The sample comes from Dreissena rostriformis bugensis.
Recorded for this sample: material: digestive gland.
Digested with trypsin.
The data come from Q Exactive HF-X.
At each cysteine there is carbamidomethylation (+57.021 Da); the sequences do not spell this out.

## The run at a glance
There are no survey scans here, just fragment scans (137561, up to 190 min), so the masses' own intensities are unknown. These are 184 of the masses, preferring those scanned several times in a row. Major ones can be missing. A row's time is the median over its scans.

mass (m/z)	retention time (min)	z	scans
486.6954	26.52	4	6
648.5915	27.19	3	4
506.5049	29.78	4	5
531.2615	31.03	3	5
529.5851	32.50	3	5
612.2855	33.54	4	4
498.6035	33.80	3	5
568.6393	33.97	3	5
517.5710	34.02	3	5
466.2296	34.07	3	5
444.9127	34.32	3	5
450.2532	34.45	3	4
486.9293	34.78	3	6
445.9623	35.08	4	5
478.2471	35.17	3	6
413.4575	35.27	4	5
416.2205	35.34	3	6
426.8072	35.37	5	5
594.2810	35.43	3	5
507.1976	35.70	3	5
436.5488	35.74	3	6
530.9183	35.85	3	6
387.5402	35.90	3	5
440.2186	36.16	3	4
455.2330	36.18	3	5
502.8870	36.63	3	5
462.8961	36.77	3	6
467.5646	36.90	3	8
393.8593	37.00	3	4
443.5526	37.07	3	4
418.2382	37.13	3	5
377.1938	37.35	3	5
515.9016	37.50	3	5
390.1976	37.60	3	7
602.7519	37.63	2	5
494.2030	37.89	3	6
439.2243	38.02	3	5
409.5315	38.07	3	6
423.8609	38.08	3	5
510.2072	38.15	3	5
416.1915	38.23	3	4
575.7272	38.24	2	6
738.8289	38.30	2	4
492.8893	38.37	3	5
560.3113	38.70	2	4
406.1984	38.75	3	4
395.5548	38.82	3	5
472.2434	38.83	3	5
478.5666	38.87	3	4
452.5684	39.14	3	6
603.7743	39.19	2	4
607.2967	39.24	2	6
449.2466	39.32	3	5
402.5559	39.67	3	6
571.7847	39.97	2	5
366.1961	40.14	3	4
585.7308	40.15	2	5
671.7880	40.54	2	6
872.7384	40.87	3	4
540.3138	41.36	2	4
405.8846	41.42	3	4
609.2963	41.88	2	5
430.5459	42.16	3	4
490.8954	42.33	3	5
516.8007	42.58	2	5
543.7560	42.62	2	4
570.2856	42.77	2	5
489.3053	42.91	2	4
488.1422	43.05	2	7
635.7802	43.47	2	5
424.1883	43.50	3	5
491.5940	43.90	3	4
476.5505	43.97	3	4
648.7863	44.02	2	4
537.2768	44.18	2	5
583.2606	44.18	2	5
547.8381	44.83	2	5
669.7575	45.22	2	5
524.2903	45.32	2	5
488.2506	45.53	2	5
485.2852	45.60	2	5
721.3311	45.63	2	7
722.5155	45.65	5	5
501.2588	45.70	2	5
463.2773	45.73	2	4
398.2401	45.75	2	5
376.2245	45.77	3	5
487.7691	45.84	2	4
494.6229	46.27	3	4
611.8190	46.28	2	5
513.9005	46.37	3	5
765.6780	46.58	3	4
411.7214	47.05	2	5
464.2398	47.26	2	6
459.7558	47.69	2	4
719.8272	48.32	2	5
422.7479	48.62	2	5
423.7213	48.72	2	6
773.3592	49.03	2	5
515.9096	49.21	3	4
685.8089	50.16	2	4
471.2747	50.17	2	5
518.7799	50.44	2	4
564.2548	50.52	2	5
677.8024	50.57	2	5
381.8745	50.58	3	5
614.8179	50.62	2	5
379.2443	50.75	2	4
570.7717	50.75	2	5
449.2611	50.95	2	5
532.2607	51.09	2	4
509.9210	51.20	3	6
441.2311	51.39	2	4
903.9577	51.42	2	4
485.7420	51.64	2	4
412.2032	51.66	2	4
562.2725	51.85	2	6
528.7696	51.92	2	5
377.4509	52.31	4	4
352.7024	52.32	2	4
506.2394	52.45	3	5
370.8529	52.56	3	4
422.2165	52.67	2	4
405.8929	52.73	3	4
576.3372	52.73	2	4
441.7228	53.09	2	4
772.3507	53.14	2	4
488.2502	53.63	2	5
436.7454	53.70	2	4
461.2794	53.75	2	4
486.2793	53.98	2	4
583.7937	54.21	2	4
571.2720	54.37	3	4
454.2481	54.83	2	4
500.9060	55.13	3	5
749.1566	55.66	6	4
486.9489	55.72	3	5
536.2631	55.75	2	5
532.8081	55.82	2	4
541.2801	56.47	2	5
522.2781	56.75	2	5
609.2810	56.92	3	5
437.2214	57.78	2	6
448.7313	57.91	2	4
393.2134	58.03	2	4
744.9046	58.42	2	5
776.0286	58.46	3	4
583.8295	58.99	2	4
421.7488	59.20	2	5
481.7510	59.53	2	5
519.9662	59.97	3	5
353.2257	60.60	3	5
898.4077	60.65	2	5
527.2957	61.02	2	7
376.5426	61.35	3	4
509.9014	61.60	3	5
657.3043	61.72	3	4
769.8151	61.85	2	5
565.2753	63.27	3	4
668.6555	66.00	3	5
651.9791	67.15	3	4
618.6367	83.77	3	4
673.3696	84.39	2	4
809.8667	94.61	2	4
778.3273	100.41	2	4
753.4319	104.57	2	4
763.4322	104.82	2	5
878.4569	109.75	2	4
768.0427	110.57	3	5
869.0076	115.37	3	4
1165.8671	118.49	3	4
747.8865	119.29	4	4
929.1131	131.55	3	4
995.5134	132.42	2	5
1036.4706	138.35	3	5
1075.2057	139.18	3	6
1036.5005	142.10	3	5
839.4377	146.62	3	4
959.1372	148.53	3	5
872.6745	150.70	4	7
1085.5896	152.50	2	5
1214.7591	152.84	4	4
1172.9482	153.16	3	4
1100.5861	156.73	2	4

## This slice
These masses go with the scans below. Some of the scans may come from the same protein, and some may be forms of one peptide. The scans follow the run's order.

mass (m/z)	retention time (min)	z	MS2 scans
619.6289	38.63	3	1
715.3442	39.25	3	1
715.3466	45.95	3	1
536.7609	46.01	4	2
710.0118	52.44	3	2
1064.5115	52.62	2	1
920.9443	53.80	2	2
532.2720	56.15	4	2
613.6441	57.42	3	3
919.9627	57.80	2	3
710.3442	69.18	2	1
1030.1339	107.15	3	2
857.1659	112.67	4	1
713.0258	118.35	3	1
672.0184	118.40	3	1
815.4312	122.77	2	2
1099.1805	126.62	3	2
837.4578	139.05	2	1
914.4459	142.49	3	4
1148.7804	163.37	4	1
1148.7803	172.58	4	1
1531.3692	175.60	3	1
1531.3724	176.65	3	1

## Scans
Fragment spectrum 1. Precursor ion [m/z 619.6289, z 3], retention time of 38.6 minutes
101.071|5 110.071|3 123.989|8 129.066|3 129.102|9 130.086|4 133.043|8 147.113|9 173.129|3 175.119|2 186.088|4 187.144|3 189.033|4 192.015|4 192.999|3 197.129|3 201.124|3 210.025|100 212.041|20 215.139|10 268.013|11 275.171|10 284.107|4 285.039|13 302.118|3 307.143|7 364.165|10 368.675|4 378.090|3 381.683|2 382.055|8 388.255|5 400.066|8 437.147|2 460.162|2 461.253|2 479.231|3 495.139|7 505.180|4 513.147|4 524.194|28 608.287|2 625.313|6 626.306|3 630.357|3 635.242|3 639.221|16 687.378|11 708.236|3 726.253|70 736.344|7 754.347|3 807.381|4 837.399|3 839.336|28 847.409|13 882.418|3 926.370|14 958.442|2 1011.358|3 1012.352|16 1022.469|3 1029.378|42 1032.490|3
Putative IDs:
- EIVHM[Oxidation]QAGQCGNQIGAK 99%
From: a variant or close relative of Tubulin beta chain (DPMN_108110, A0A9D4K891, Dreissena polymorpha)
Fragment ions: 147.113 is y1 +K; 275.171 is y3 +GA; 388.255 is y4 +I; 630.357 is y6 +NQ; 687.378 is y7 +G; 847.409 is y8 +C; 1032.490 is y10 +GQ; 882.418 is b8; 129.102 is y1-H2O; 130.086 is y1-NH3; 201.124 is y2-NH3; 958.442 is y9-NH3; 461.253 is b4-H2O; 608.287 is b5-H2O; 736.344 is b6-H2O; 368.675 is b6-H2O 2+; 807.381 is b7-H2O; 215.139 is a2; 101.071 is immonium Q; 110.071 is immonium H; 133.043 is immonium C(cam)

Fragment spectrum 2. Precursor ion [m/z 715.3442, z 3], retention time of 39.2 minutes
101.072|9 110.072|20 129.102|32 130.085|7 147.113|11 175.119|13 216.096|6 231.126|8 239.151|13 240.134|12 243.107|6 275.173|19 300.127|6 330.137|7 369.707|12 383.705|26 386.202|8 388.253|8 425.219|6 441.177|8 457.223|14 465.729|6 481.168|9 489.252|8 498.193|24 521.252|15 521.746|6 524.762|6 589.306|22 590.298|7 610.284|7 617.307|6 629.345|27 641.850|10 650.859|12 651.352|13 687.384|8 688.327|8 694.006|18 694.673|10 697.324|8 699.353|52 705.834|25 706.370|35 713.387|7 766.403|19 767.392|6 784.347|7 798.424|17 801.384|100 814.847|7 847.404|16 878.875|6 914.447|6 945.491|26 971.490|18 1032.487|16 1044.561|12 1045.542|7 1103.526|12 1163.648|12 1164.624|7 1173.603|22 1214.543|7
Compared with scan 1, the neutral mass is about 287.15 Da heavier. Recurring here: scan 1's y1, y3, y4, y7, y8 and y10.
Putative IDs:
- MREIVHM[Oxidation]QAGQCGNQIGAK 99%
From: a variant or close relative of Tubulin beta chain (DPMN_108110, A0A9D4K891, Dreissena polymorpha)
Fragment ions: 147.113 is y1 +K; 275.173 is y3 +GA; 388.253 is y4 +I; 687.384 is y7 +GNQ; 847.404 is y8 +C; 1032.487 is y10 +GQ; 1103.526 is y11 +A; 629.345 is b5; 766.403 is b6 +H; 383.705 is b6 2+; 457.223 is b7 2+ +M[Oxidation]; 521.252 is b8 2+ +Q; 129.102 is y1-H2O; 130.085 is y1-NH3; 1214.543 is y12-NH3; 694.006 is prec-CH4SO 3+; 101.072 is immonium Q; 110.072 is immonium H

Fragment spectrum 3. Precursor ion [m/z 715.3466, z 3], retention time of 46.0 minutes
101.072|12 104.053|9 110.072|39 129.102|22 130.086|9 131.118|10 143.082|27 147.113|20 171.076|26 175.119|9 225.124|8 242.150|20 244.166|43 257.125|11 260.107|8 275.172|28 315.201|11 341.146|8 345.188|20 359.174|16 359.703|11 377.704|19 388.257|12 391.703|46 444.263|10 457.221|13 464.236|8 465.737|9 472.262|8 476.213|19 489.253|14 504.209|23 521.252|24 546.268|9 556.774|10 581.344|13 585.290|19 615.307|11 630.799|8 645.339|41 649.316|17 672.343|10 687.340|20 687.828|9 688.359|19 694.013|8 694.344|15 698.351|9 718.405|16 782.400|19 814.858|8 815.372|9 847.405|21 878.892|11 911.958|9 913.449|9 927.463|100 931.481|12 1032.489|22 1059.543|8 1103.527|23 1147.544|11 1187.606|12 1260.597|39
The same precursor as scan 2, but 7 min later. A modification may sit on another residue here, which would move the fragments between the two sites. The peaks in common include scan 2's b7 2+, b8 2+, y1, y3, y4, y8, y10 and y11.
Putative IDs:
- M[Oxidation]REIVHMQAGQCGNQIGAK 99%
From: a variant or close relative of Tubulin beta chain (DPMN_108110, A0A9D4K891, Dreissena polymorpha)
Fragment ions: 147.113 is y1 +K; 275.172 is y3 +GA; 388.257 is y4 +I; 847.405 is y8; 1032.489 is y10 +GQ; 1103.527 is y11 +A; 546.268 is b4; 645.339 is b5 +V; 782.400 is b6 +H; 391.703 is b6 2+; 913.449 is b7 +M; 457.221 is b7 2+; 521.252 is b8 2+ +Q; 556.774 is b9 2+ +A; 585.290 is b10 2+ +G; 649.316 is b11 2+ +Q; 814.858 is b14 2+ +CGN; 878.892 is b15 2+ +Q; 129.102 is y1-H2O; 130.086 is y1-NH3; 581.344 is b5-CH4SO; 718.405 is b6-CH4SO; 694.013 is prec-CH4SO 3+; 242.150 is internal-IGA; 257.125 is internal-QAG; 101.072 is immonium Q; 104.053 is immonium M; 110.072 is immonium H; 694.344 is prec-CH4SO 3+ 13C

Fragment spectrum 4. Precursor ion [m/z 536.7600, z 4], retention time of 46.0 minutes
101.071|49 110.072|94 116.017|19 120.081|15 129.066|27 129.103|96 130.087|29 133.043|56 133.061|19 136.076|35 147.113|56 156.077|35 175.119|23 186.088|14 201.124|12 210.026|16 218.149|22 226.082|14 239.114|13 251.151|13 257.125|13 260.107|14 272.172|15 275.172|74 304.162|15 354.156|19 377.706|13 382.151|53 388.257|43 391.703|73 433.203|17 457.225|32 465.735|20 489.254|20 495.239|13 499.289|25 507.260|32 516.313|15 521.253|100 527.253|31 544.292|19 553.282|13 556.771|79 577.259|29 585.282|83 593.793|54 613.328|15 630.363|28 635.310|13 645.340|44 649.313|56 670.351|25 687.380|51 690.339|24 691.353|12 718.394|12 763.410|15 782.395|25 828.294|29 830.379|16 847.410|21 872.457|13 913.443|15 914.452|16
The same neutral mass as scan 2, at another charge, but 7 min later. A modification may sit on another residue here, which would move the fragments between the two sites. Shared peaks include scan 2's b7 2+, b8 2+, y1, y3, y4, y7 and y8.
Putative IDs:
- M[Oxidation]REIVHMQAGQCGNQIGAK 99%
From: a variant or close relative of Tubulin beta chain (DPMN_108110, A0A9D4K891, Dreissena polymorpha)
Fragment ions: 147.113 is y1 +K; 218.149 is y2 +A; 275.172 is y3 +G; 388.257 is y4 +I; 516.313 is y5 +Q; 630.363 is y6 +N; 687.380 is y7 +G; 847.410 is y8 +C; 645.340 is b5; 782.395 is b6 +H; 391.703 is b6 2+; 913.443 is b7 +M; 457.225 is b7 2+; 521.253 is b8 2+ +Q; 556.771 is b9 2+ +A; 585.282 is b10 2+ +G; 649.313 is b11 2+ +Q; 129.103 is y1-H2O; 130.087 is y1-NH3; 201.124 is y2-NH3; 499.289 is y5-NH3; 613.328 is y6-NH3; 670.351 is y7-NH3; 830.379 is y8-NH3; 129.066 is internal-AG; 186.088 is internal-GQ; 257.125 is internal-QAG; 260.107 is internal-MQ; 101.071 is immonium Q; 110.072 is immonium H; 133.043 is immonium C(cam); 914.452 is b7 13C

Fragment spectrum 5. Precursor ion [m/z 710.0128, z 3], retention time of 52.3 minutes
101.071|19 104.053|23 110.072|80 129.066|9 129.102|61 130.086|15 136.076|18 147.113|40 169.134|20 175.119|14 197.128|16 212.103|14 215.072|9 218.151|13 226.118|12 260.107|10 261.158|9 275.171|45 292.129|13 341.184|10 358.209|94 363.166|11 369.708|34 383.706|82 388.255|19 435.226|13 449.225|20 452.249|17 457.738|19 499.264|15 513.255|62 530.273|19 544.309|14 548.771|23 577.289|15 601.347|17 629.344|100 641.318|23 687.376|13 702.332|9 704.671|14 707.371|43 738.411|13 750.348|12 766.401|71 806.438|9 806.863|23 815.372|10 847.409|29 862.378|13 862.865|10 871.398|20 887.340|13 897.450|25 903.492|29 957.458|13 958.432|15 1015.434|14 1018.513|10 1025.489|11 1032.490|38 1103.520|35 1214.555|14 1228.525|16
Against scan 2, this peptide measures about 15.99 Da lighter. Recurring here: that scan's b6 2+, y1, y3, y4, y7, y8, y10 and y11. Moved by the same mass, divided by the ion's charge: that scan's b7 2+ to 449.225, b8 2+ to 513.255.
Putative IDs:
- MREIVHMQAGQCGNQIGAK 99%
From: a variant or close relative of Tubulin beta chain (DPMN_108110, A0A9D4K891, Dreissena polymorpha)
Fragment ions: 147.113 is y1 +K; 218.151 is y2 +A; 275.171 is y3 +G; 388.255 is y4 +I; 687.376 is y7 +GNQ; 847.409 is y8 +C; 1032.490 is y10 +GQ; 1103.520 is y11 +A; 750.348 is y14 2+ +HMQ; 530.273 is b4; 629.344 is b5 +V; 766.401 is b6 +H; 383.706 is b6 2+; 897.450 is b7 +M; 449.225 is b7 2+; 1025.489 is b8 +Q; 513.255 is b8 2+; 548.771 is b9 2+ +A; 577.289 is b10 2+ +G; 641.318 is b11 2+ +Q; 806.863 is b14 2+ +CGN; 129.102 is y1-H2O; 130.086 is y1-NH3; 958.432 is y9-NH3; 1214.555 is y12-NH3; 862.378 is b15-NH3 2+; 601.347 is a5; 738.411 is a6; 129.066 is internal-AG; 260.107 is internal-MQ; 101.071 is immonium Q; 104.053 is immonium M; 110.072 is immonium H

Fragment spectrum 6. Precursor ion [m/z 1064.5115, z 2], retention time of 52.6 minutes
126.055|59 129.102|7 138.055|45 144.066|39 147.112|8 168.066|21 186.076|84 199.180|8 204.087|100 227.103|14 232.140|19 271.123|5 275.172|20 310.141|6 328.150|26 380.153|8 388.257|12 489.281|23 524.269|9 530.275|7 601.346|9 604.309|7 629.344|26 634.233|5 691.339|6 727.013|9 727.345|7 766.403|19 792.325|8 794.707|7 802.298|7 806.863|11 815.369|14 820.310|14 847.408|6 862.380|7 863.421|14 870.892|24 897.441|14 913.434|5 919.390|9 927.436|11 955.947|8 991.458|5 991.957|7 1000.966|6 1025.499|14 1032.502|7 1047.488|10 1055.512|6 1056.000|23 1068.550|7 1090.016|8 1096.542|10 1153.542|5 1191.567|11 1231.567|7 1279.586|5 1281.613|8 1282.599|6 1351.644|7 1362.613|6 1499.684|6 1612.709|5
The same neutral mass as scan 5, at another charge and at about the same time. The peaks in common include scan 5's b7, b8, b14 2+, y1, y3, y4, y8 and y10.
Putative IDs:
- MREIVHMQAGQCGNQIGAK 99%
From: a variant or close relative of Tubulin beta chain (DPMN_108110, A0A9D4K891, Dreissena polymorpha)
Fragment ions: 147.112 is y1 +K; 275.172 is y3 +GA; 388.257 is y4 +I; 847.408 is y8; 1032.502 is y10 +GQ; 1231.567 is y12 +QA; 1362.613 is y13 +M; 1499.684 is y14 +H; 530.275 is b4; 629.344 is b5 +V; 766.403 is b6 +H; 897.441 is b7 +M; 1025.499 is b8 +Q; 1096.542 is b9 +A; 1153.542 is b10 +G; 1281.613 is b11 +Q; 1612.709 is b14 +CGN; 806.863 is b14 2+; 870.892 is b15 2+ +Q; 927.436 is b16 2+ +I; 955.947 is b17 2+ +G; 991.458 is b18 2+ +A; 129.102 is y1-H2O; 271.123 is b2-NH3; 862.380 is b15-NH3 2+; 601.346 is a5; 1068.550 is a9; 1055.512 is prec-H2O 2+; 1056.000 is prec-NH3 2+; 991.957 is b18 2+ 13C

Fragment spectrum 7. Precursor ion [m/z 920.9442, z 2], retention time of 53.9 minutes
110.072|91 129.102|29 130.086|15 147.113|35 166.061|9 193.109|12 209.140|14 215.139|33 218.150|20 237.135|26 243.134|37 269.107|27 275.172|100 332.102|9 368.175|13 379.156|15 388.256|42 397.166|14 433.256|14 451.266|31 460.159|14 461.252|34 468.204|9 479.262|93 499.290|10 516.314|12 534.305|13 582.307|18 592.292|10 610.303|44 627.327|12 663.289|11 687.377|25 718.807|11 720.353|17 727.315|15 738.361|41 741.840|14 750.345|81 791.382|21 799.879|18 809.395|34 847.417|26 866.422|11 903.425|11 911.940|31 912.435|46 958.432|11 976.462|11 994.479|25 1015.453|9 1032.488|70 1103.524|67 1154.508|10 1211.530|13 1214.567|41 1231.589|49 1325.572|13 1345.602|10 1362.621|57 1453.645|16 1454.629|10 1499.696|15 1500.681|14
Against scan 1, this peptide measures about 15.99 Da lighter. Recurring here: scan 1's y1, y3, y4, y7, y8 and y10. Moved by the same mass: that scan's b8 to 866.422.
Putative IDs:
- EIVHMQAGQCGNQIGAK 99%
From: a variant or close relative of Tubulin beta chain (DPMN_108110, A0A9D4K891, Dreissena polymorpha)
Fragment ions: 147.113 is y1 +K; 218.150 is y2 +A; 275.172 is y3 +G; 388.256 is y4 +I; 516.314 is y5 +Q; 687.377 is y7 +GN; 847.417 is y8 +C; 1032.488 is y10 +GQ; 1103.524 is y11 +A; 1231.589 is y12 +Q; 1362.621 is y13 +M; 1499.696 is y14 +H; 750.345 is y14 2+; 799.879 is y15 2+ +V; 243.134 is b2 +EI; 479.262 is b4 +VH; 610.303 is b5 +M; 738.361 is b6 +Q; 809.395 is b7 +A; 866.422 is b8 +G; 994.479 is b9 +Q; 1154.508 is b10 +C; 1211.530 is b11 +G; 1325.572 is b12 +N; 663.289 is b12 2+; 1453.645 is b13 +Q; 727.315 is b13 2+; 129.102 is y1-H2O; 130.086 is y1-NH3; 499.290 is y5-NH3; 1214.567 is y12-NH3; 1345.602 is y13-NH3; 741.840 is y14-NH3 2+; 461.252 is b4-H2O; 592.292 is b5-H2O; 720.353 is b6-H2O; 791.382 is b7-H2O; 976.462 is b9-H2O; 718.807 is b13-NH3 2+; 215.139 is a2; 451.266 is a4; 582.307 is a5; 911.940 is prec-H2O 2+; 912.435 is prec-NH3 2+; 209.140 is internal-VH-CO; 237.135 is internal-VH; 269.107 is internal-HM; 332.102 is internal-CGN; 368.175 is internal-VHM; 397.166 is internal-HMQ; 460.159 is internal-QCGN; 468.204 is internal-HMQA; 110.072 is immonium H

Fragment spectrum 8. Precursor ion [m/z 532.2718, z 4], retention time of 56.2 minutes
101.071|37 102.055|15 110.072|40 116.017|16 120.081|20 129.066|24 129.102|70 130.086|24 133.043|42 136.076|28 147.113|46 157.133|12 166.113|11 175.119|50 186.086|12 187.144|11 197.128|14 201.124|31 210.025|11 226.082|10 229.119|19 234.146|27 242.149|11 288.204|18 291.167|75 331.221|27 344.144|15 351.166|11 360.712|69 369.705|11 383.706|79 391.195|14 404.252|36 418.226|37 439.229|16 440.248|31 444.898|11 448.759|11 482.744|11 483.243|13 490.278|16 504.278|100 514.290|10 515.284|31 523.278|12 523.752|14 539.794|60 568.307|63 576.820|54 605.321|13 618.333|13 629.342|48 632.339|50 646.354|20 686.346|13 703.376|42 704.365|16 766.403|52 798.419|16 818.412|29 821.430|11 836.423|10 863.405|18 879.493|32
Putative IDs:
- MREIVHIQAGQCGNQIGSK 99%
From: a variant or close relative of Tubulin beta chain (DPMN_108110, A0A9D4K891, Dreissena polymorpha)
Fragment ions: 147.113 is y1 +K; 234.146 is y2 +S; 291.167 is y3 +G; 404.252 is y4 +I; 646.354 is y6 +NQ; 703.376 is y7 +G; 863.405 is y8 +C; 629.342 is b5; 766.403 is b6 +H; 383.706 is b6 2+; 879.493 is b7 +I; 440.248 is b7 2+; 504.278 is b8 2+ +Q; 539.794 is b9 2+ +A; 568.307 is b10 2+ +G; 632.339 is b11 2+ +Q; 129.102 is y1-H2O; 130.086 is y1-NH3; 515.284 is y5-NH3; 686.346 is y7-NH3; 129.066 is internal-AG; 186.086 is internal-GQ; 242.149 is internal-IQ; 101.071 is immonium Q; 102.055 is immonium E; 110.072 is immonium H; 133.043 is immonium C(cam)

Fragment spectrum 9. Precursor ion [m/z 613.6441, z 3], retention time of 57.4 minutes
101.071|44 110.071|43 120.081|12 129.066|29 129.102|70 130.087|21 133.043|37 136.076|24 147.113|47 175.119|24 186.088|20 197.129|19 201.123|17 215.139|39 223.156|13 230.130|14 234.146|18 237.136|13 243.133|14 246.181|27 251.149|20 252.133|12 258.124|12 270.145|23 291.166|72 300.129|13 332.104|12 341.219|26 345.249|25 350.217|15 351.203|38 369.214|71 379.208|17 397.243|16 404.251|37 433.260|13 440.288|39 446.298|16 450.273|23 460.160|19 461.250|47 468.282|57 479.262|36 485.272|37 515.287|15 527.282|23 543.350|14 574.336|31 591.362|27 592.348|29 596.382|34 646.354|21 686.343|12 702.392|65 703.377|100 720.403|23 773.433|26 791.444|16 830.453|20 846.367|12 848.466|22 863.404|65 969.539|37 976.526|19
Against scan 8, the neutral mass is about 287.15 Da lighter. Recurring here: scan 8's y1, y2, y3, y4, y6, y7 and y8. Moved by the same mass: that scan's b6 to 479.262 (b4 here), b7 to 592.348 (b5 here).
Putative IDs:
- EIVHIQAGQCGNQIGSK 99%
From: a variant or close relative of Tubulin beta chain (DPMN_108110, A0A9D4K891, Dreissena polymorpha)
Fragment ions: 147.113 is y1 +K; 234.146 is y2 +S; 291.166 is y3 +G; 404.251 is y4 +I; 646.354 is y6 +NQ; 703.377 is y7 +G; 863.404 is y8 +C; 243.133 is b2 +EI; 479.262 is b4 +VH; 592.348 is b5 +I; 720.403 is b6 +Q; 791.444 is b7 +A; 848.466 is b8 +G; 976.526 is b9 +Q; 129.102 is y1-H2O; 130.087 is y1-NH3; 515.287 is y5-NH3; 686.343 is y7-NH3; 461.250 is b4-H2O; 574.336 is b5-H2O; 702.392 is b6-H2O; 773.433 is b7-H2O; 830.453 is b8-H2O; 215.139 is a2; 129.066 is internal-AG; 186.088 is internal-GQ; 223.156 is internal-HI-CO; 237.136 is internal-VH; 251.149 is internal-HI; 300.129 is internal-GNQ; 332.104 is internal-CGN; 350.217 is internal-IVH; 379.208 is internal-HIQ; 460.160 is internal-QCGN; 101.071 is immonium Q; 110.071 is immonium H; 133.043 is immonium C(cam)

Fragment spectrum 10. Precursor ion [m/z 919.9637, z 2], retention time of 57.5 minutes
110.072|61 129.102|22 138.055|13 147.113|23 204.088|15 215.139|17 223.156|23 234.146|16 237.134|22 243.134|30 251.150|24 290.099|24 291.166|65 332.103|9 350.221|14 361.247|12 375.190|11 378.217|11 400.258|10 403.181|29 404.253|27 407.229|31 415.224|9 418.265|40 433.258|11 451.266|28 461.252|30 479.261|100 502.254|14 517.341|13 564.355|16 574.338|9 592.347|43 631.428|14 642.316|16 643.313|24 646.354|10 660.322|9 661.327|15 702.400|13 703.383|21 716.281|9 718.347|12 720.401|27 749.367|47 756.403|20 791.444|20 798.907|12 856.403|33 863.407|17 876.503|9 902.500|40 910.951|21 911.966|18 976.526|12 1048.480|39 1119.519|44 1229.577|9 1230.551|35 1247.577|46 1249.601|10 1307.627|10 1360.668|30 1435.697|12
The same neutral mass as scan 9, in a different charge state and at about the same time. The peaks in common include scan 9's b9, y1, y2, y3, y4, y6, y7 and y8.
Putative IDs:
- EIVHIQAGQCGNQIGSK 99%
From: a variant or close relative of Tubulin beta chain (DPMN_108110, A0A9D4K891, Dreissena polymorpha)
Fragment ions: 147.113 is y1 +K; 234.146 is y2 +S; 291.166 is y3 +G; 404.253 is y4 +I; 646.354 is y6 +NQ; 703.383 is y7 +G; 863.407 is y8 +C; 1048.480 is y10 +GQ; 1119.519 is y11 +A; 1247.577 is y12 +Q; 1360.668 is y13 +I; 749.367 is y14 2+ +H; 798.907 is y15 2+ +V; 243.134 is b2 +EI; 479.261 is b4 +VH; 592.347 is b5 +I; 720.401 is b6 +Q; 791.444 is b7 +A; 976.526 is b9 +GQ; 1307.627 is b12 +CGN; 1435.697 is b13 +Q; 718.347 is b13 2+; 129.102 is y1-H2O; 1229.577 is y12-H2O; 1230.551 is y12-NH3; 461.252 is b4-H2O; 574.338 is b5-H2O; 702.400 is b6-H2O; 215.139 is a2; 451.266 is a4; 564.355 is a5; 910.951 is prec-H2O 2+; 223.156 is internal-HI-CO; 237.134 is internal-VH; 251.150 is internal-HI; 332.103 is internal-CGN; 350.221 is internal-IVH; 110.072 is immonium H

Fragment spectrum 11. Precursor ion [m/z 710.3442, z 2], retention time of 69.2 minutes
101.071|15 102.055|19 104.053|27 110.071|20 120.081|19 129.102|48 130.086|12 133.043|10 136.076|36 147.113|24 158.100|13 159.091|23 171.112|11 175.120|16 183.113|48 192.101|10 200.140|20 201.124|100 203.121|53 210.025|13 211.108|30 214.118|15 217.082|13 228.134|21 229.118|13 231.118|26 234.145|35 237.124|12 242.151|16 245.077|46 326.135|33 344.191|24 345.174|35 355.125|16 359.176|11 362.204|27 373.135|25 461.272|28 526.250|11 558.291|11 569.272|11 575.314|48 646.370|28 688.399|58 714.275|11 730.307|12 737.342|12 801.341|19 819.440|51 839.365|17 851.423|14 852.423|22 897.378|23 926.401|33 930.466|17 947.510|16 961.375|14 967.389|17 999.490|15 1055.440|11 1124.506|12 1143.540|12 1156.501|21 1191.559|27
Putative IDs:
- EVDEQMLNVQSK 99%
From: a variant or close relative of Tubulin beta chain (DPMN_108110, A0A9D4K891, Dreissena polymorpha)
Fragment ions: 147.113 is y1 +K; 234.145 is y2 +S; 362.204 is y3 +Q; 461.272 is y4 +V; 575.314 is y5 +N; 688.399 is y6 +L; 819.440 is y7 +M; 1191.559 is y10 +DEQ; 229.118 is b2 +EV; 129.102 is y1-H2O; 130.086 is y1-NH3; 344.191 is y3-H2O; 345.174 is y3-NH3; 558.291 is y5-NH3; 930.466 is y8-NH3; 211.108 is b2-H2O; 326.135 is b3-H2O; 714.275 is b6-H2O; 102.055 is a1; 201.124 is a2; 200.140 is internal-LN-CO; 214.118 is internal-NV; 217.082 is internal-DE-CO; 228.134 is internal-LN; 245.077 is internal-DE; 355.125 is internal-DEQ-H2O; 359.176 is internal-MLN; 373.135 is internal-DEQ; 101.071 is immonium Q; 104.053 is immonium M

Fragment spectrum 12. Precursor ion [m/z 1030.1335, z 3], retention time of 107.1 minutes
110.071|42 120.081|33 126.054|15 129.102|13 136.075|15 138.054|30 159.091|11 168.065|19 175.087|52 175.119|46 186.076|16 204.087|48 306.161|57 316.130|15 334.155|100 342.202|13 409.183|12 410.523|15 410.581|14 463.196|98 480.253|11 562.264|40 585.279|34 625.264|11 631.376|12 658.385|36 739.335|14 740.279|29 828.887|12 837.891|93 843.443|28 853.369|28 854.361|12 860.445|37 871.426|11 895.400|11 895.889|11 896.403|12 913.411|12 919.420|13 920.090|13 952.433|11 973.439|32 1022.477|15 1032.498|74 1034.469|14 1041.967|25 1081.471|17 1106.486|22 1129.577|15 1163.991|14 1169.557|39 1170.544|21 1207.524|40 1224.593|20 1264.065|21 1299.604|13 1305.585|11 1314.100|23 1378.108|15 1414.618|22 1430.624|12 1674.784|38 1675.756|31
Putative IDs:
- FWEVISDEHGVDPTGSYHGDSDLQLER 99%
From: a variant or close relative of Tubulin beta chain (DPMN_108110, A0A9D4K891, Dreissena polymorpha)
Fragment ions: 175.119 is y1 +R; 658.385 is y5; 860.445 is y7 +SD; 1032.498 is y9 +GD; 1169.557 is y10 +H; 585.279 is y10 2+; 1674.784 is y15; 837.891 is y15 2+; 895.400 is y16 2+ +D; 973.439 is y18 2+ +GV; 1041.967 is y19 2+ +H; 1106.486 is y20 2+ +E; 1163.991 is y21 2+ +D; 1207.524 is y22 2+ +S; 1264.065 is y23 2+ +I; 1378.108 is y25 2+ +EV; 334.155 is b2 +FW; 463.196 is b3 +E; 562.264 is b4 +V; 1299.604 is b11; 1414.618 is b12 +D; 828.887 is y15-H2O 2+; 306.161 is a2; 316.130 is internal-WE; 342.202 is internal-EVI; 409.183 is internal-HGVD; 110.071 is immonium H; 120.081 is immonium F; 136.075 is immonium Y; 159.091 is immonium W

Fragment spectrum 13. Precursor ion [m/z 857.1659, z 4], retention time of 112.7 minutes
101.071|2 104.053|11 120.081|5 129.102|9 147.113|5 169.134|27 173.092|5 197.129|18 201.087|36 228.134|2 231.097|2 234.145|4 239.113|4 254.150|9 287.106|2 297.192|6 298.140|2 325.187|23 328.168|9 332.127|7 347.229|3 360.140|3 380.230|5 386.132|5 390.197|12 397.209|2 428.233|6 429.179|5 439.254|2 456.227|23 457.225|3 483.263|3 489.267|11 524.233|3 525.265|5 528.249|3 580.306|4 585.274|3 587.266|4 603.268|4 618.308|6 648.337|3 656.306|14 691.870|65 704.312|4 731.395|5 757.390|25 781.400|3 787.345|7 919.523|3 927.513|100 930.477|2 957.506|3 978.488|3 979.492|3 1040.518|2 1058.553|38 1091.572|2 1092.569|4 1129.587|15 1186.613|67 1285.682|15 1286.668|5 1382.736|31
Putative IDs: unknown

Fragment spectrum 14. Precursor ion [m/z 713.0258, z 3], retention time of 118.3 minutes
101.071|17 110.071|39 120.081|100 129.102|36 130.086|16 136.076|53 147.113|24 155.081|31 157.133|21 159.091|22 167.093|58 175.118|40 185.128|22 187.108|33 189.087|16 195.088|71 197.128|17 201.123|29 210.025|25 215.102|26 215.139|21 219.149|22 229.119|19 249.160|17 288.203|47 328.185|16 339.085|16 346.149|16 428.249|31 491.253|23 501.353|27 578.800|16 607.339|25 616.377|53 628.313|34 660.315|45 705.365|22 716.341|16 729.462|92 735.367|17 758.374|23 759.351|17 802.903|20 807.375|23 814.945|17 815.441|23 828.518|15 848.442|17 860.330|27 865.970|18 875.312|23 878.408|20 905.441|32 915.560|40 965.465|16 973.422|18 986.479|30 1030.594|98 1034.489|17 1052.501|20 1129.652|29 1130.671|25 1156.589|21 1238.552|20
Putative IDs:
- GHYTEGAELFDSVLDVVRK as its M+2 isotope 90%
From: a variant or close relative of Tubulin beta chain (DPMN_108110, A0A9D4K891, Dreissena polymorpha)
Fragment ions: 147.113 is y1 +K; 501.353 is y4 +VVR; 616.377 is y5 +D; 729.462 is y6 +L; 915.560 is y8 +SV; 1030.594 is y9 +D; 195.088 is b2 +GH; 129.102 is y1-H2O; 130.086 is y1-NH3; 986.479 is b18-NH3 2+; 167.093 is a2; 328.185 is internal-VLD; 110.071 is immonium H; 120.081 is immonium F; 136.076 is immonium Y

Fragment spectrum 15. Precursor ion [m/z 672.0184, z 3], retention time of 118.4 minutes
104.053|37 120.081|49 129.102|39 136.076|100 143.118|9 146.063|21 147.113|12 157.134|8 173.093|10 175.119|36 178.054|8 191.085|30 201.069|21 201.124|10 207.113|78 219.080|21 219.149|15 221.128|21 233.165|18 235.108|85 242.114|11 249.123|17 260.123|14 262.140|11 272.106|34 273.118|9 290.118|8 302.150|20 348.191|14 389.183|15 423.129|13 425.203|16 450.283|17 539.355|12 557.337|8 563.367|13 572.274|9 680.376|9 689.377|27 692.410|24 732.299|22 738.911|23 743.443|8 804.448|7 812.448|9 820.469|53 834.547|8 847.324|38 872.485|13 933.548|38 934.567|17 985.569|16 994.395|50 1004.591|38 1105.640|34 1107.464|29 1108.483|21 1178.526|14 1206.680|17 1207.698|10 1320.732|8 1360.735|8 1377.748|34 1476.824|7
Putative IDs:
- MSATFVGNTTAIQEIFKR 99%
From: a variant or close relative of Tubulin beta chain (DPMN_108110, A0A9D4K891, Dreissena polymorpha)
Fragment ions: 175.119 is y1 +R; 450.283 is y3 +FK; 563.367 is y4 +I; 692.410 is y5 +E; 820.469 is y6 +Q; 933.548 is y7 +I; 1004.591 is y8 +A; 1105.640 is y9 +T; 1206.680 is y10 +T; 1320.732 is y11 +N; 1377.748 is y12 +G; 689.377 is y12 2+; 1476.824 is y13 +V; 738.911 is y13 2+; 812.448 is y14 2+ +F; 219.080 is b2 +MS; 290.118 is b3 +A; 1360.735 is y12-NH3; 680.376 is y12-H2O 2+; 201.069 is b2-H2O; 272.106 is b3-H2O; 191.085 is a2; 173.093 is internal-AT; 221.128 is internal-TF-CO; 242.114 is internal-SAT-H2O; 249.123 is internal-TF; 260.123 is internal-SAT; 273.118 is internal-GNT; 348.191 is internal-TFV; 104.053 is immonium M; 120.081 is immonium F

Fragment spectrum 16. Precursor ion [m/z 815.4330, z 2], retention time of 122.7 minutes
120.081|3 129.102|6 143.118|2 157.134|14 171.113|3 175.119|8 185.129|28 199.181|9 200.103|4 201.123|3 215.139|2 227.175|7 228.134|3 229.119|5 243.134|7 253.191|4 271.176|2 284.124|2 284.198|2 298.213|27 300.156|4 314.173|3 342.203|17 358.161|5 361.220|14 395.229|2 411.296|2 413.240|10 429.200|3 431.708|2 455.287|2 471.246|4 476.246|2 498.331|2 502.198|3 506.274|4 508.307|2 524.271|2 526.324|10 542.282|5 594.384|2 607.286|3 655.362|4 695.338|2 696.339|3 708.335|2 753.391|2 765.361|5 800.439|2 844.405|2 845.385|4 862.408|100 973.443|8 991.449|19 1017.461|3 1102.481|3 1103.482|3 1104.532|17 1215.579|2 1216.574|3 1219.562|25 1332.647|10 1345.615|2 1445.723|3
Putative IDs:
- AILLDLEPGTMDSVR 99%
From: a variant or close relative of Tubulin beta chain (DPMN_108110, A0A9D4K891, Dreissena polymorpha)
Fragment ions: 175.119 is y1 +R; 361.220 is y3 +SV; 476.246 is y4 +D; 607.286 is y5 +M; 708.335 is y6 +T; 765.361 is y7 +G; 862.408 is y8 +P; 431.708 is y8 2+; 991.449 is y9 +E; 1104.532 is y10 +L; 1219.562 is y11 +D; 1332.647 is y12 +L; 1445.723 is y13 +L; 185.129 is b2 +AI; 298.213 is b3 +L; 411.296 is b4 +L; 526.324 is b5 +D; 844.405 is y8-H2O; 845.385 is y8-NH3; 973.443 is y9-H2O; 157.134 is a2; 498.331 is a5; 199.181 is internal-IL-CO; 201.123 is internal-LD-CO; 215.139 is internal-LE-CO; 227.175 is internal-IL; 229.119 is internal-LD; 243.134 is internal-LE; 284.124 is internal-EPG; 342.203 is internal-LLD; 358.161 is internal-DLE; 455.287 is internal-ILLD; 471.246 is internal-LDLE; 502.198 is internal-PGTMD

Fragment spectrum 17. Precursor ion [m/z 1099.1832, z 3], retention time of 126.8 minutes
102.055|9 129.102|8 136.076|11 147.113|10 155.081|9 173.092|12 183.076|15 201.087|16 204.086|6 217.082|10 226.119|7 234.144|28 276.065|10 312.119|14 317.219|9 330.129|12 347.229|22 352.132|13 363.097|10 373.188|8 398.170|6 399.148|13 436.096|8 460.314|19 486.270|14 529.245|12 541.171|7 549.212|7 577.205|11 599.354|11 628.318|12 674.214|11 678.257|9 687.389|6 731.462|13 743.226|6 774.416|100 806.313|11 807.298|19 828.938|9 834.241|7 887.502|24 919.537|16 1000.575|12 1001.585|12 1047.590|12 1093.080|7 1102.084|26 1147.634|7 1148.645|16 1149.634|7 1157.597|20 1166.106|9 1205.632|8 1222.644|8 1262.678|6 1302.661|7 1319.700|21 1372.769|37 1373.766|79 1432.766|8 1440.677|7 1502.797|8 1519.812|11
Putative IDs:
- EAESCDCIQGFQLTHSLGGGTGAGMGTLLISK 99%
From: a variant or close relative of Tubulin beta chain (DPMN_108110, A0A9D4K891, Dreissena polymorpha)
Fragment ions: 147.113 is y1 +K; 234.144 is y2 +S; 347.229 is y3 +I; 460.314 is y4 +L; 731.462 is y7 +GTL; 919.537 is y9 +GM; 1047.590 is y11 +GA; 1148.645 is y12 +T; 1262.678 is y14 +GG; 1319.700 is y15 +G; 1432.766 is y16 +L; 1519.812 is y17 +S; 828.938 is y18 2+ +H; 1102.084 is y23 2+; 1166.106 is y24 2+ +Q; 1222.644 is y25 2+ +I; 1302.661 is y26 2+ +C; 201.087 is b2 +EA; 330.129 is b3 +E; 129.102 is y1-H2O; 1502.797 is y17-NH3; 1093.080 is y23-H2O 2+; 1157.597 is y24-NH3 2+; 183.076 is b2-H2O; 312.119 is b3-H2O; 399.148 is b4-H2O; 674.214 is b6-H2O; 834.241 is b7-H2O; 102.055 is a1; 173.092 is a2; 217.082 is internal-ES; 276.065 is internal-CD; 363.097 is internal-SCD; 436.096 is internal-CDC

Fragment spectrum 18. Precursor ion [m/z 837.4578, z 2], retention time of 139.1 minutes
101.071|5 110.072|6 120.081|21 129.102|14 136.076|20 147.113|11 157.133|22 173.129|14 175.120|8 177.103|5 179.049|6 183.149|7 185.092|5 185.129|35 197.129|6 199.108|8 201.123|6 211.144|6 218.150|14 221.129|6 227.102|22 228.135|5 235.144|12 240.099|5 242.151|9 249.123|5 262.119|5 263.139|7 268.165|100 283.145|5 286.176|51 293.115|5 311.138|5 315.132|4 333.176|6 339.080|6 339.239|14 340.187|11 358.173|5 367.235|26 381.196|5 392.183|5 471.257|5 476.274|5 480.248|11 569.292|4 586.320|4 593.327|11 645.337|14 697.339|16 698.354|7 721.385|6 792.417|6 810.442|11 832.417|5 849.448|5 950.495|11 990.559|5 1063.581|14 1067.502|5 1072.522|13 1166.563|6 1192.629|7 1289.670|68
Putative IDs:
- ALTVPELTQQIFDAK 99%
From: a variant or close relative of Tubulin beta chain (DPMN_108110, A0A9D4K891, Dreissena polymorpha)
Fragment ions: 147.113 is y1 +K; 218.150 is y2 +A; 333.176 is y3 +D; 480.248 is y4 +F; 593.327 is y5 +I; 721.385 is y6 +Q; 849.448 is y7 +Q; 950.495 is y8 +T; 1063.581 is y9 +L; 1192.629 is y10 +E; 1289.670 is y11 +P; 645.337 is y11 2+; 185.129 is b2 +AL; 286.176 is b3 +T; 129.102 is y1-H2O; 201.123 is y2-NH3; 832.417 is y7-NH3; 268.165 is b3-H2O; 367.235 is b4-H2O; 157.133 is a2; 197.129 is internal-VP; 199.108 is internal-PE-CO; 227.102 is internal-PE; 242.151 is internal-QI; 340.187 is internal-PEL; 358.173 is internal-TQQ; 471.257 is internal-LTQQ; 569.292 is internal-PELTQ; 101.071 is immonium Q; 120.081 is immonium F

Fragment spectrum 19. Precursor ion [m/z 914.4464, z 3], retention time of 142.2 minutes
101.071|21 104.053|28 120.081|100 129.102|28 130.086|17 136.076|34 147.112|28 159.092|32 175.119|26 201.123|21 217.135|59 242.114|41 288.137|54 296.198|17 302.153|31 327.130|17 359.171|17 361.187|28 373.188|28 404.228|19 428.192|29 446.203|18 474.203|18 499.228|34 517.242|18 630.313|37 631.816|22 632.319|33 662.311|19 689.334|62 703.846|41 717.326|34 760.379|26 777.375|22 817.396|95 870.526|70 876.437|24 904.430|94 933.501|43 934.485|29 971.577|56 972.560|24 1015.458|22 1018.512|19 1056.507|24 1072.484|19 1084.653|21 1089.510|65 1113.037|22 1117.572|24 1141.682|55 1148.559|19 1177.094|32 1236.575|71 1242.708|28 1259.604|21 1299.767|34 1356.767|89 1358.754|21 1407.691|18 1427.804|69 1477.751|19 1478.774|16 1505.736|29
Putative IDs:
- SGPFGALFRPDNFVFGQSGAGNNWAK 99%
From: a variant or close relative of Tubulin beta chain (DPMN_108110, A0A9D4K891, Dreissena polymorpha)
Fragment ions: 147.112 is y1 +K; 404.228 is y3 +WA; 632.319 is y5 +NN; 689.334 is y6 +G; 760.379 is y7 +A; 817.396 is y8 +G; 904.430 is y9 +S; 1089.510 is y11 +GQ; 1236.575 is y12 +F; 1056.507 is y19 2+; 1113.037 is y20 2+ +L; 1148.559 is y21 2+ +A; 1177.094 is y22 2+ +G; 242.114 is b3 +SGP; 446.203 is b5 +FG; 517.242 is b6 +A; 630.313 is b7 +L; 933.501 is b9 +FR; 1259.604 is b12 +PDN; 703.846 is b13 2+ +F; 1505.736 is b14 +V; 129.102 is y1-H2O; 130.086 is y1-NH3; 201.123 is y2-NH3; 1015.458 is y10-NH3; 1072.484 is y11-NH3; 428.192 is b5-H2O; 499.228 is b6-H2O; 1477.751 is a14; 327.130 is internal-PDN; 359.171 is internal-GPFG; 361.187 is internal-NFV; 373.188 is internal-PFGA; 101.071 is immonium Q; 120.081 is immonium F; 159.092 is immonium W

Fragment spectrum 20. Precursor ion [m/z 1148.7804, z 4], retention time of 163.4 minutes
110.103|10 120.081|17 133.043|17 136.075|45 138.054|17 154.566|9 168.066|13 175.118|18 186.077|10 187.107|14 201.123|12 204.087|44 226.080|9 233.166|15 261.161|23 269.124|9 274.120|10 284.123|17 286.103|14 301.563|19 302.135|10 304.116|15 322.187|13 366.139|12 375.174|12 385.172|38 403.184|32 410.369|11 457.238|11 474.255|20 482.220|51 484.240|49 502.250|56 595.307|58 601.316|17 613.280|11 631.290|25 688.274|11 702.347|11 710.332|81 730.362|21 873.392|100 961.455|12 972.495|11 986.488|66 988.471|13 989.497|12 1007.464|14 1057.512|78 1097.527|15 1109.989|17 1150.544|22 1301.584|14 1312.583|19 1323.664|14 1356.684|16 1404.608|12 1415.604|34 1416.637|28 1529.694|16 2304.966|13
Putative IDs:
- VSDTVVEPYNATLSIHQLVENTDETFCIDN[Deamidated]EALYDICFR 80%
- anything else 20%
From: a variant or close relative of Tubulin beta chain (DPMN_108110, A0A9D4K891, Dreissena polymorpha), if the peptide is right
Fragment ions: 175.118 is y1 +R; 322.187 is y2 +F; 482.220 is y3 +C; 595.307 is y4 +I; 710.332 is y5 +D; 873.392 is y6 +Y; 986.488 is y7 +L; 1057.512 is y8 +A; 1301.584 is y10 +N[Deamidated]E; 1529.694 is y12 +ID; 187.107 is b2 +VS; 302.135 is b3 +D; 403.184 is b4 +T; 502.250 is b5 +V; 601.316 is b6 +V; 730.362 is b7 +E; 284.123 is b3-H2O; 385.172 is b4-H2O; 484.240 is b5-H2O; 474.255 is a5; 201.123 is internal-TV; 274.120 is internal-CI; 286.103 is internal-SDT-H2O; 304.116 is internal-SDT; 120.081 is immonium F; 133.043 is immonium C(cam); 136.075 is immonium Y

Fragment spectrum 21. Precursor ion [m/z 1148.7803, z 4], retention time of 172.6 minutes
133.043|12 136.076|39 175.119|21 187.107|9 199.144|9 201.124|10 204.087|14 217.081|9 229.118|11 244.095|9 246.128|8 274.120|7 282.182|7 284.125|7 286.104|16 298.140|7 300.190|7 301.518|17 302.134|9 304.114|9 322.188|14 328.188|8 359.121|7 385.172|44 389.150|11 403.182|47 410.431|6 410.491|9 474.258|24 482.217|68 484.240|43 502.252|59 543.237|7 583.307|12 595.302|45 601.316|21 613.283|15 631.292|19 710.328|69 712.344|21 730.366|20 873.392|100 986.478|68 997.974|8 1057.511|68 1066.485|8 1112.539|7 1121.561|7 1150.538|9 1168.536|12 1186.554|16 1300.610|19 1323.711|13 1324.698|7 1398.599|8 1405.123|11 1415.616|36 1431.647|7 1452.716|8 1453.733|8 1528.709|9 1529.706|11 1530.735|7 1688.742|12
Putative IDs:
- VSDTVVEPYN[Deamidated]ATLSIHQLVENTDETFCIDNEALYDICFR 35%
- VSDTVVEPYNATLSIHQLVEN[Deamidated]TDETFCIDNEALYDICFR 35%
- VSDTVVEPYNATLSIHQLVENTDETFCIDNEALYDICFR as its M+1 isotope 10%
- VSDTVVEPYNATLSIHQ[Deamidated]LVENTDETFCIDNEALYDICFR 10%
Either deamidation, or the instrument picked a heavier isotope.
From: a variant or close relative of Tubulin beta chain (DPMN_108110, A0A9D4K891, Dreissena polymorpha)
Fragment ions for the first candidate: 175.119 is y1 +R; 322.188 is y2 +F; 482.217 is y3 +C; 595.302 is y4 +I; 710.328 is y5 +D; 873.392 is y6 +Y; 986.478 is y7 +L; 1057.511 is y8 +A; 1186.554 is y9 +E; 1300.610 is y10 +N; 1415.616 is y11 +D; 1528.709 is y12 +I; 1688.742 is y13 +C; 187.107 is b2 +VS; 302.134 is b3 +D; 403.182 is b4 +T; 502.252 is b5 +V; 601.316 is b6 +V; 730.366 is b7 +E; 1168.536 is y9-H2O; 1398.599 is y11-NH3; 284.125 is b3-H2O; 385.172 is b4-H2O; 484.240 is b5-H2O; 583.307 is b6-H2O; 712.344 is b7-H2O; 474.258 is a5; 199.144 is internal-VV; 201.124 is internal-TV; 217.081 is internal-DT; 229.118 is internal-VE; 244.095 is internal-EN; 246.128 is internal-CI-CO; 274.120 is internal-CI; 282.182 is internal-TVV-H2O; 286.104 is internal-SDT-H2O; 300.190 is internal-TVV; 304.114 is internal-SDT; 328.188 is internal-VVE; 359.121 is internal-DNE; 389.150 is internal-CID; 133.043 is immonium C(cam); 136.076 is immonium Y; 1529.706 is y12 13C

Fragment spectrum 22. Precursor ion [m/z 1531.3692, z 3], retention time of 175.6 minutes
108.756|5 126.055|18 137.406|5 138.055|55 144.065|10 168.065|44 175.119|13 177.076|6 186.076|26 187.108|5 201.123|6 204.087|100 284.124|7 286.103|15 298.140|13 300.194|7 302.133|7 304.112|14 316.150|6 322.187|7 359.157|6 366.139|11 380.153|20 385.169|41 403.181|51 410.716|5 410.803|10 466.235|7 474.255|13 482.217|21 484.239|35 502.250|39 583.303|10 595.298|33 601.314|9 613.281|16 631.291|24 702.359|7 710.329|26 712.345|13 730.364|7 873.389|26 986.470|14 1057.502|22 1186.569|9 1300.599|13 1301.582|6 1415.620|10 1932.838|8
Putative IDs:
- VSDTVVEPYN[Deamidated]ATLSIHQLVENTDETFCIDNEALYDICFR 35%
- VSDTVVEPYNATLSIHQLVEN[Deamidated]TDETFCIDNEALYDICFR 35%
- VSDTVVEPYNATLSIHQLVENTDETFCIDNEALYDICFR as its M+1 isotope 10%
- VSDTVVEPYNATLSIHQ[Deamidated]LVENTDETFCIDNEALYDICFR 10%
Either deamidation, or the instrument picked a heavier isotope.
From: a variant or close relative of Tubulin beta chain (DPMN_108110, A0A9D4K891, Dreissena polymorpha)
Fragment ions for the first candidate: 175.119 is y1 +R; 322.187 is y2 +F; 482.217 is y3 +C; 595.298 is y4 +I; 710.329 is y5 +D; 873.389 is y6 +Y; 986.470 is y7 +L; 1057.502 is y8 +A; 1186.569 is y9 +E; 1300.599 is y10 +N; 1415.620 is y11 +D; 187.108 is b2 +VS; 302.133 is b3 +D; 403.181 is b4 +T; 502.250 is b5 +V; 601.314 is b6 +V; 730.364 is b7 +E; 284.124 is b3-H2O; 385.169 is b4-H2O; 484.239 is b5-H2O; 583.303 is b6-H2O; 712.345 is b7-H2O; 474.255 is a5; 201.123 is internal-TV; 286.103 is internal-SDT-H2O; 298.140 is internal-DTV-H2O; 300.194 is internal-TVV; 304.112 is internal-SDT; 316.150 is internal-DTV

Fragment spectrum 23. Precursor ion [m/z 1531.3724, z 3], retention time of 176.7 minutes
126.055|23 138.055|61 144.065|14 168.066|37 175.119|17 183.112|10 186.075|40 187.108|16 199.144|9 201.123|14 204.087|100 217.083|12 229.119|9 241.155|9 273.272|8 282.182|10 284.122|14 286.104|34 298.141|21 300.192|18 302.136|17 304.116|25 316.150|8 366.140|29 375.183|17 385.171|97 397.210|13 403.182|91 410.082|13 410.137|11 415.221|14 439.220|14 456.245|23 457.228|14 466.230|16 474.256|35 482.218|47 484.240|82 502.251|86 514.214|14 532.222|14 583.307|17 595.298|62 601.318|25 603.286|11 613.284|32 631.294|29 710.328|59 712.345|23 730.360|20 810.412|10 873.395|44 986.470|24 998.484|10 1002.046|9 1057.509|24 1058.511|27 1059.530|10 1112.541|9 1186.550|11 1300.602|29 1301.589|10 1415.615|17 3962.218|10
Putative IDs:
- VSDTVVEPYNATLSIHQLVEN[Deamidated]TDETFCIDNEALYDICFR 35%
- VSDTVVEPYN[Deamidated]ATLSIHQLVENTDETFCIDNEALYDICFR 35%
- VSDTVVEPYNATLSIHQLVENTDETFCIDNEALYDICFR as its M+1 isotope 10%
- VSDTVVEPYNATLSIHQ[Deamidated]LVENTDETFCIDNEALYDICFR 10%
Either deamidation, or the instrument picked a heavier isotope.
From: a variant or close relative of Tubulin beta chain (DPMN_108110, A0A9D4K891, Dreissena polymorpha)
Fragment ions for the first candidate: 175.119 is y1 +R; 482.218 is y3 +CF; 595.298 is y4 +I; 710.328 is y5 +D; 873.395 is y6 +Y; 986.470 is y7 +L; 1057.509 is y8 +A; 1186.550 is y9 +E; 1300.602 is y10 +N; 1415.615 is y11 +D; 187.108 is b2 +VS; 302.136 is b3 +D; 403.182 is b4 +T; 502.251 is b5 +V; 601.318 is b6 +V; 730.360 is b7 +E; 284.122 is b3-H2O; 385.171 is b4-H2O; 484.240 is b5-H2O; 583.307 is b6-H2O; 712.345 is b7-H2O; 474.256 is a5; 183.112 is internal-TV-H2O; 199.144 is internal-VV; 201.123 is internal-TV; 217.083 is internal-DT; 229.119 is internal-VE; 282.182 is internal-TVV-H2O; 286.104 is internal-SDT-H2O; 298.141 is internal-DTV-H2O; 300.192 is internal-TVV; 304.116 is internal-SDT; 316.150 is internal-DTV; 415.221 is internal-DTVV; 457.228 is internal-LVEN[Deamidated]; 1058.511 is y8 13C

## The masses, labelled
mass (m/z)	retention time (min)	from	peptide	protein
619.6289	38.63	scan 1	EIVHM[Oxidation]QAGQCGNQIGAK	a variant or close relative of Tubulin beta chain (A0A9D4K891)
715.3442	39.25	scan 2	MREIVHM[Oxidation]QAGQCGNQIGAK	a variant or close relative of Tubulin beta chain (A0A9D4K891)
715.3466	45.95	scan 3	M[Oxidation]REIVHMQAGQCGNQIGAK	a variant or close relative of Tubulin beta chain (A0A9D4K891)
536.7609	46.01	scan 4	M[Oxidation]REIVHMQAGQCGNQIGAK	a variant or close relative of Tubulin beta chain (A0A9D4K891)
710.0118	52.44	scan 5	MREIVHMQAGQCGNQIGAK	a variant or close relative of Tubulin beta chain (A0A9D4K891)
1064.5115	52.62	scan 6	MREIVHMQAGQCGNQIGAK	a variant or close relative of Tubulin beta chain (A0A9D4K891)
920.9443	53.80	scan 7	EIVHMQAGQCGNQIGAK	a variant or close relative of Tubulin beta chain (A0A9D4K891)
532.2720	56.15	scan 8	MREIVHIQAGQCGNQIGSK	a variant or close relative of Tubulin beta chain (A0A9D4K891)
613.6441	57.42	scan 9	EIVHIQAGQCGNQIGSK	a variant or close relative of Tubulin beta chain (A0A9D4K891)
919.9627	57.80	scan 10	EIVHIQAGQCGNQIGSK	a variant or close relative of Tubulin beta chain (A0A9D4K891)
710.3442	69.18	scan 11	EVDEQMLNVQSK	a variant or close relative of Tubulin beta chain (A0A9D4K891)
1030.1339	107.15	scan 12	FWEVISDEHGVDPTGSYHGDSDLQLER	a variant or close relative of Tubulin beta chain (A0A9D4K891)
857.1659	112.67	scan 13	not assigned	-
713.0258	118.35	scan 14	GHYTEGAELFDSVLDVVRK as its M+2 isotope	a variant or close relative of Tubulin beta chain (A0A9D4K891)
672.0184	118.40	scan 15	MSATFVGNTTAIQEIFKR	a variant or close relative of Tubulin beta chain (A0A9D4K891)
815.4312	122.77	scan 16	AILLDLEPGTMDSVR	a variant or close relative of Tubulin beta chain (A0A9D4K891)
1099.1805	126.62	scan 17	EAESCDCIQGFQLTHSLGGGTGAGMGTLLISK	a variant or close relative of Tubulin beta chain (A0A9D4K891)
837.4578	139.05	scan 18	ALTVPELTQQIFDAK	a variant or close relative of Tubulin beta chain (A0A9D4K891)
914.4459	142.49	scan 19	SGPFGALFRPDNFVFGQSGAGNNWAK	a variant or close relative of Tubulin beta chain (A0A9D4K891)
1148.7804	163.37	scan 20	VSDTVVEPYNATLSIHQLVENTDETFCIDN[Deamidated]EALYDICFR (uncertain)	a variant or close relative of Tubulin beta chain (A0A9D4K891), if the peptide is right
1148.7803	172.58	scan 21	VSDTVVEPYN[Deamidated]ATLSIHQLVENTDETFCIDNEALYDICFR (uncertain)	a variant or close relative of Tubulin beta chain (A0A9D4K891)
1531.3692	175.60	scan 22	VSDTVVEPYN[Deamidated]ATLSIHQLVENTDETFCIDNEALYDICFR (uncertain)	a variant or close relative of Tubulin beta chain (A0A9D4K891)
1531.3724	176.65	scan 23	VSDTVVEPYNATLSIHQLVEN[Deamidated]TDETFCIDNEALYDICFR (uncertain)	a variant or close relative of Tubulin beta chain (A0A9D4K891)

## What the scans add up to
- Scans 1, 2, 3, 4, 5, 6, 7, 8, 9, 10, 11, 12, 14, 15, 16, 17, 18, 19, 21, 22 and 23: 13 peptides of Tubulin beta chain (DPMN_108110, A0A9D4K891, Dreissena polymorpha) or of its close relatives. Scan 20 may belong here too.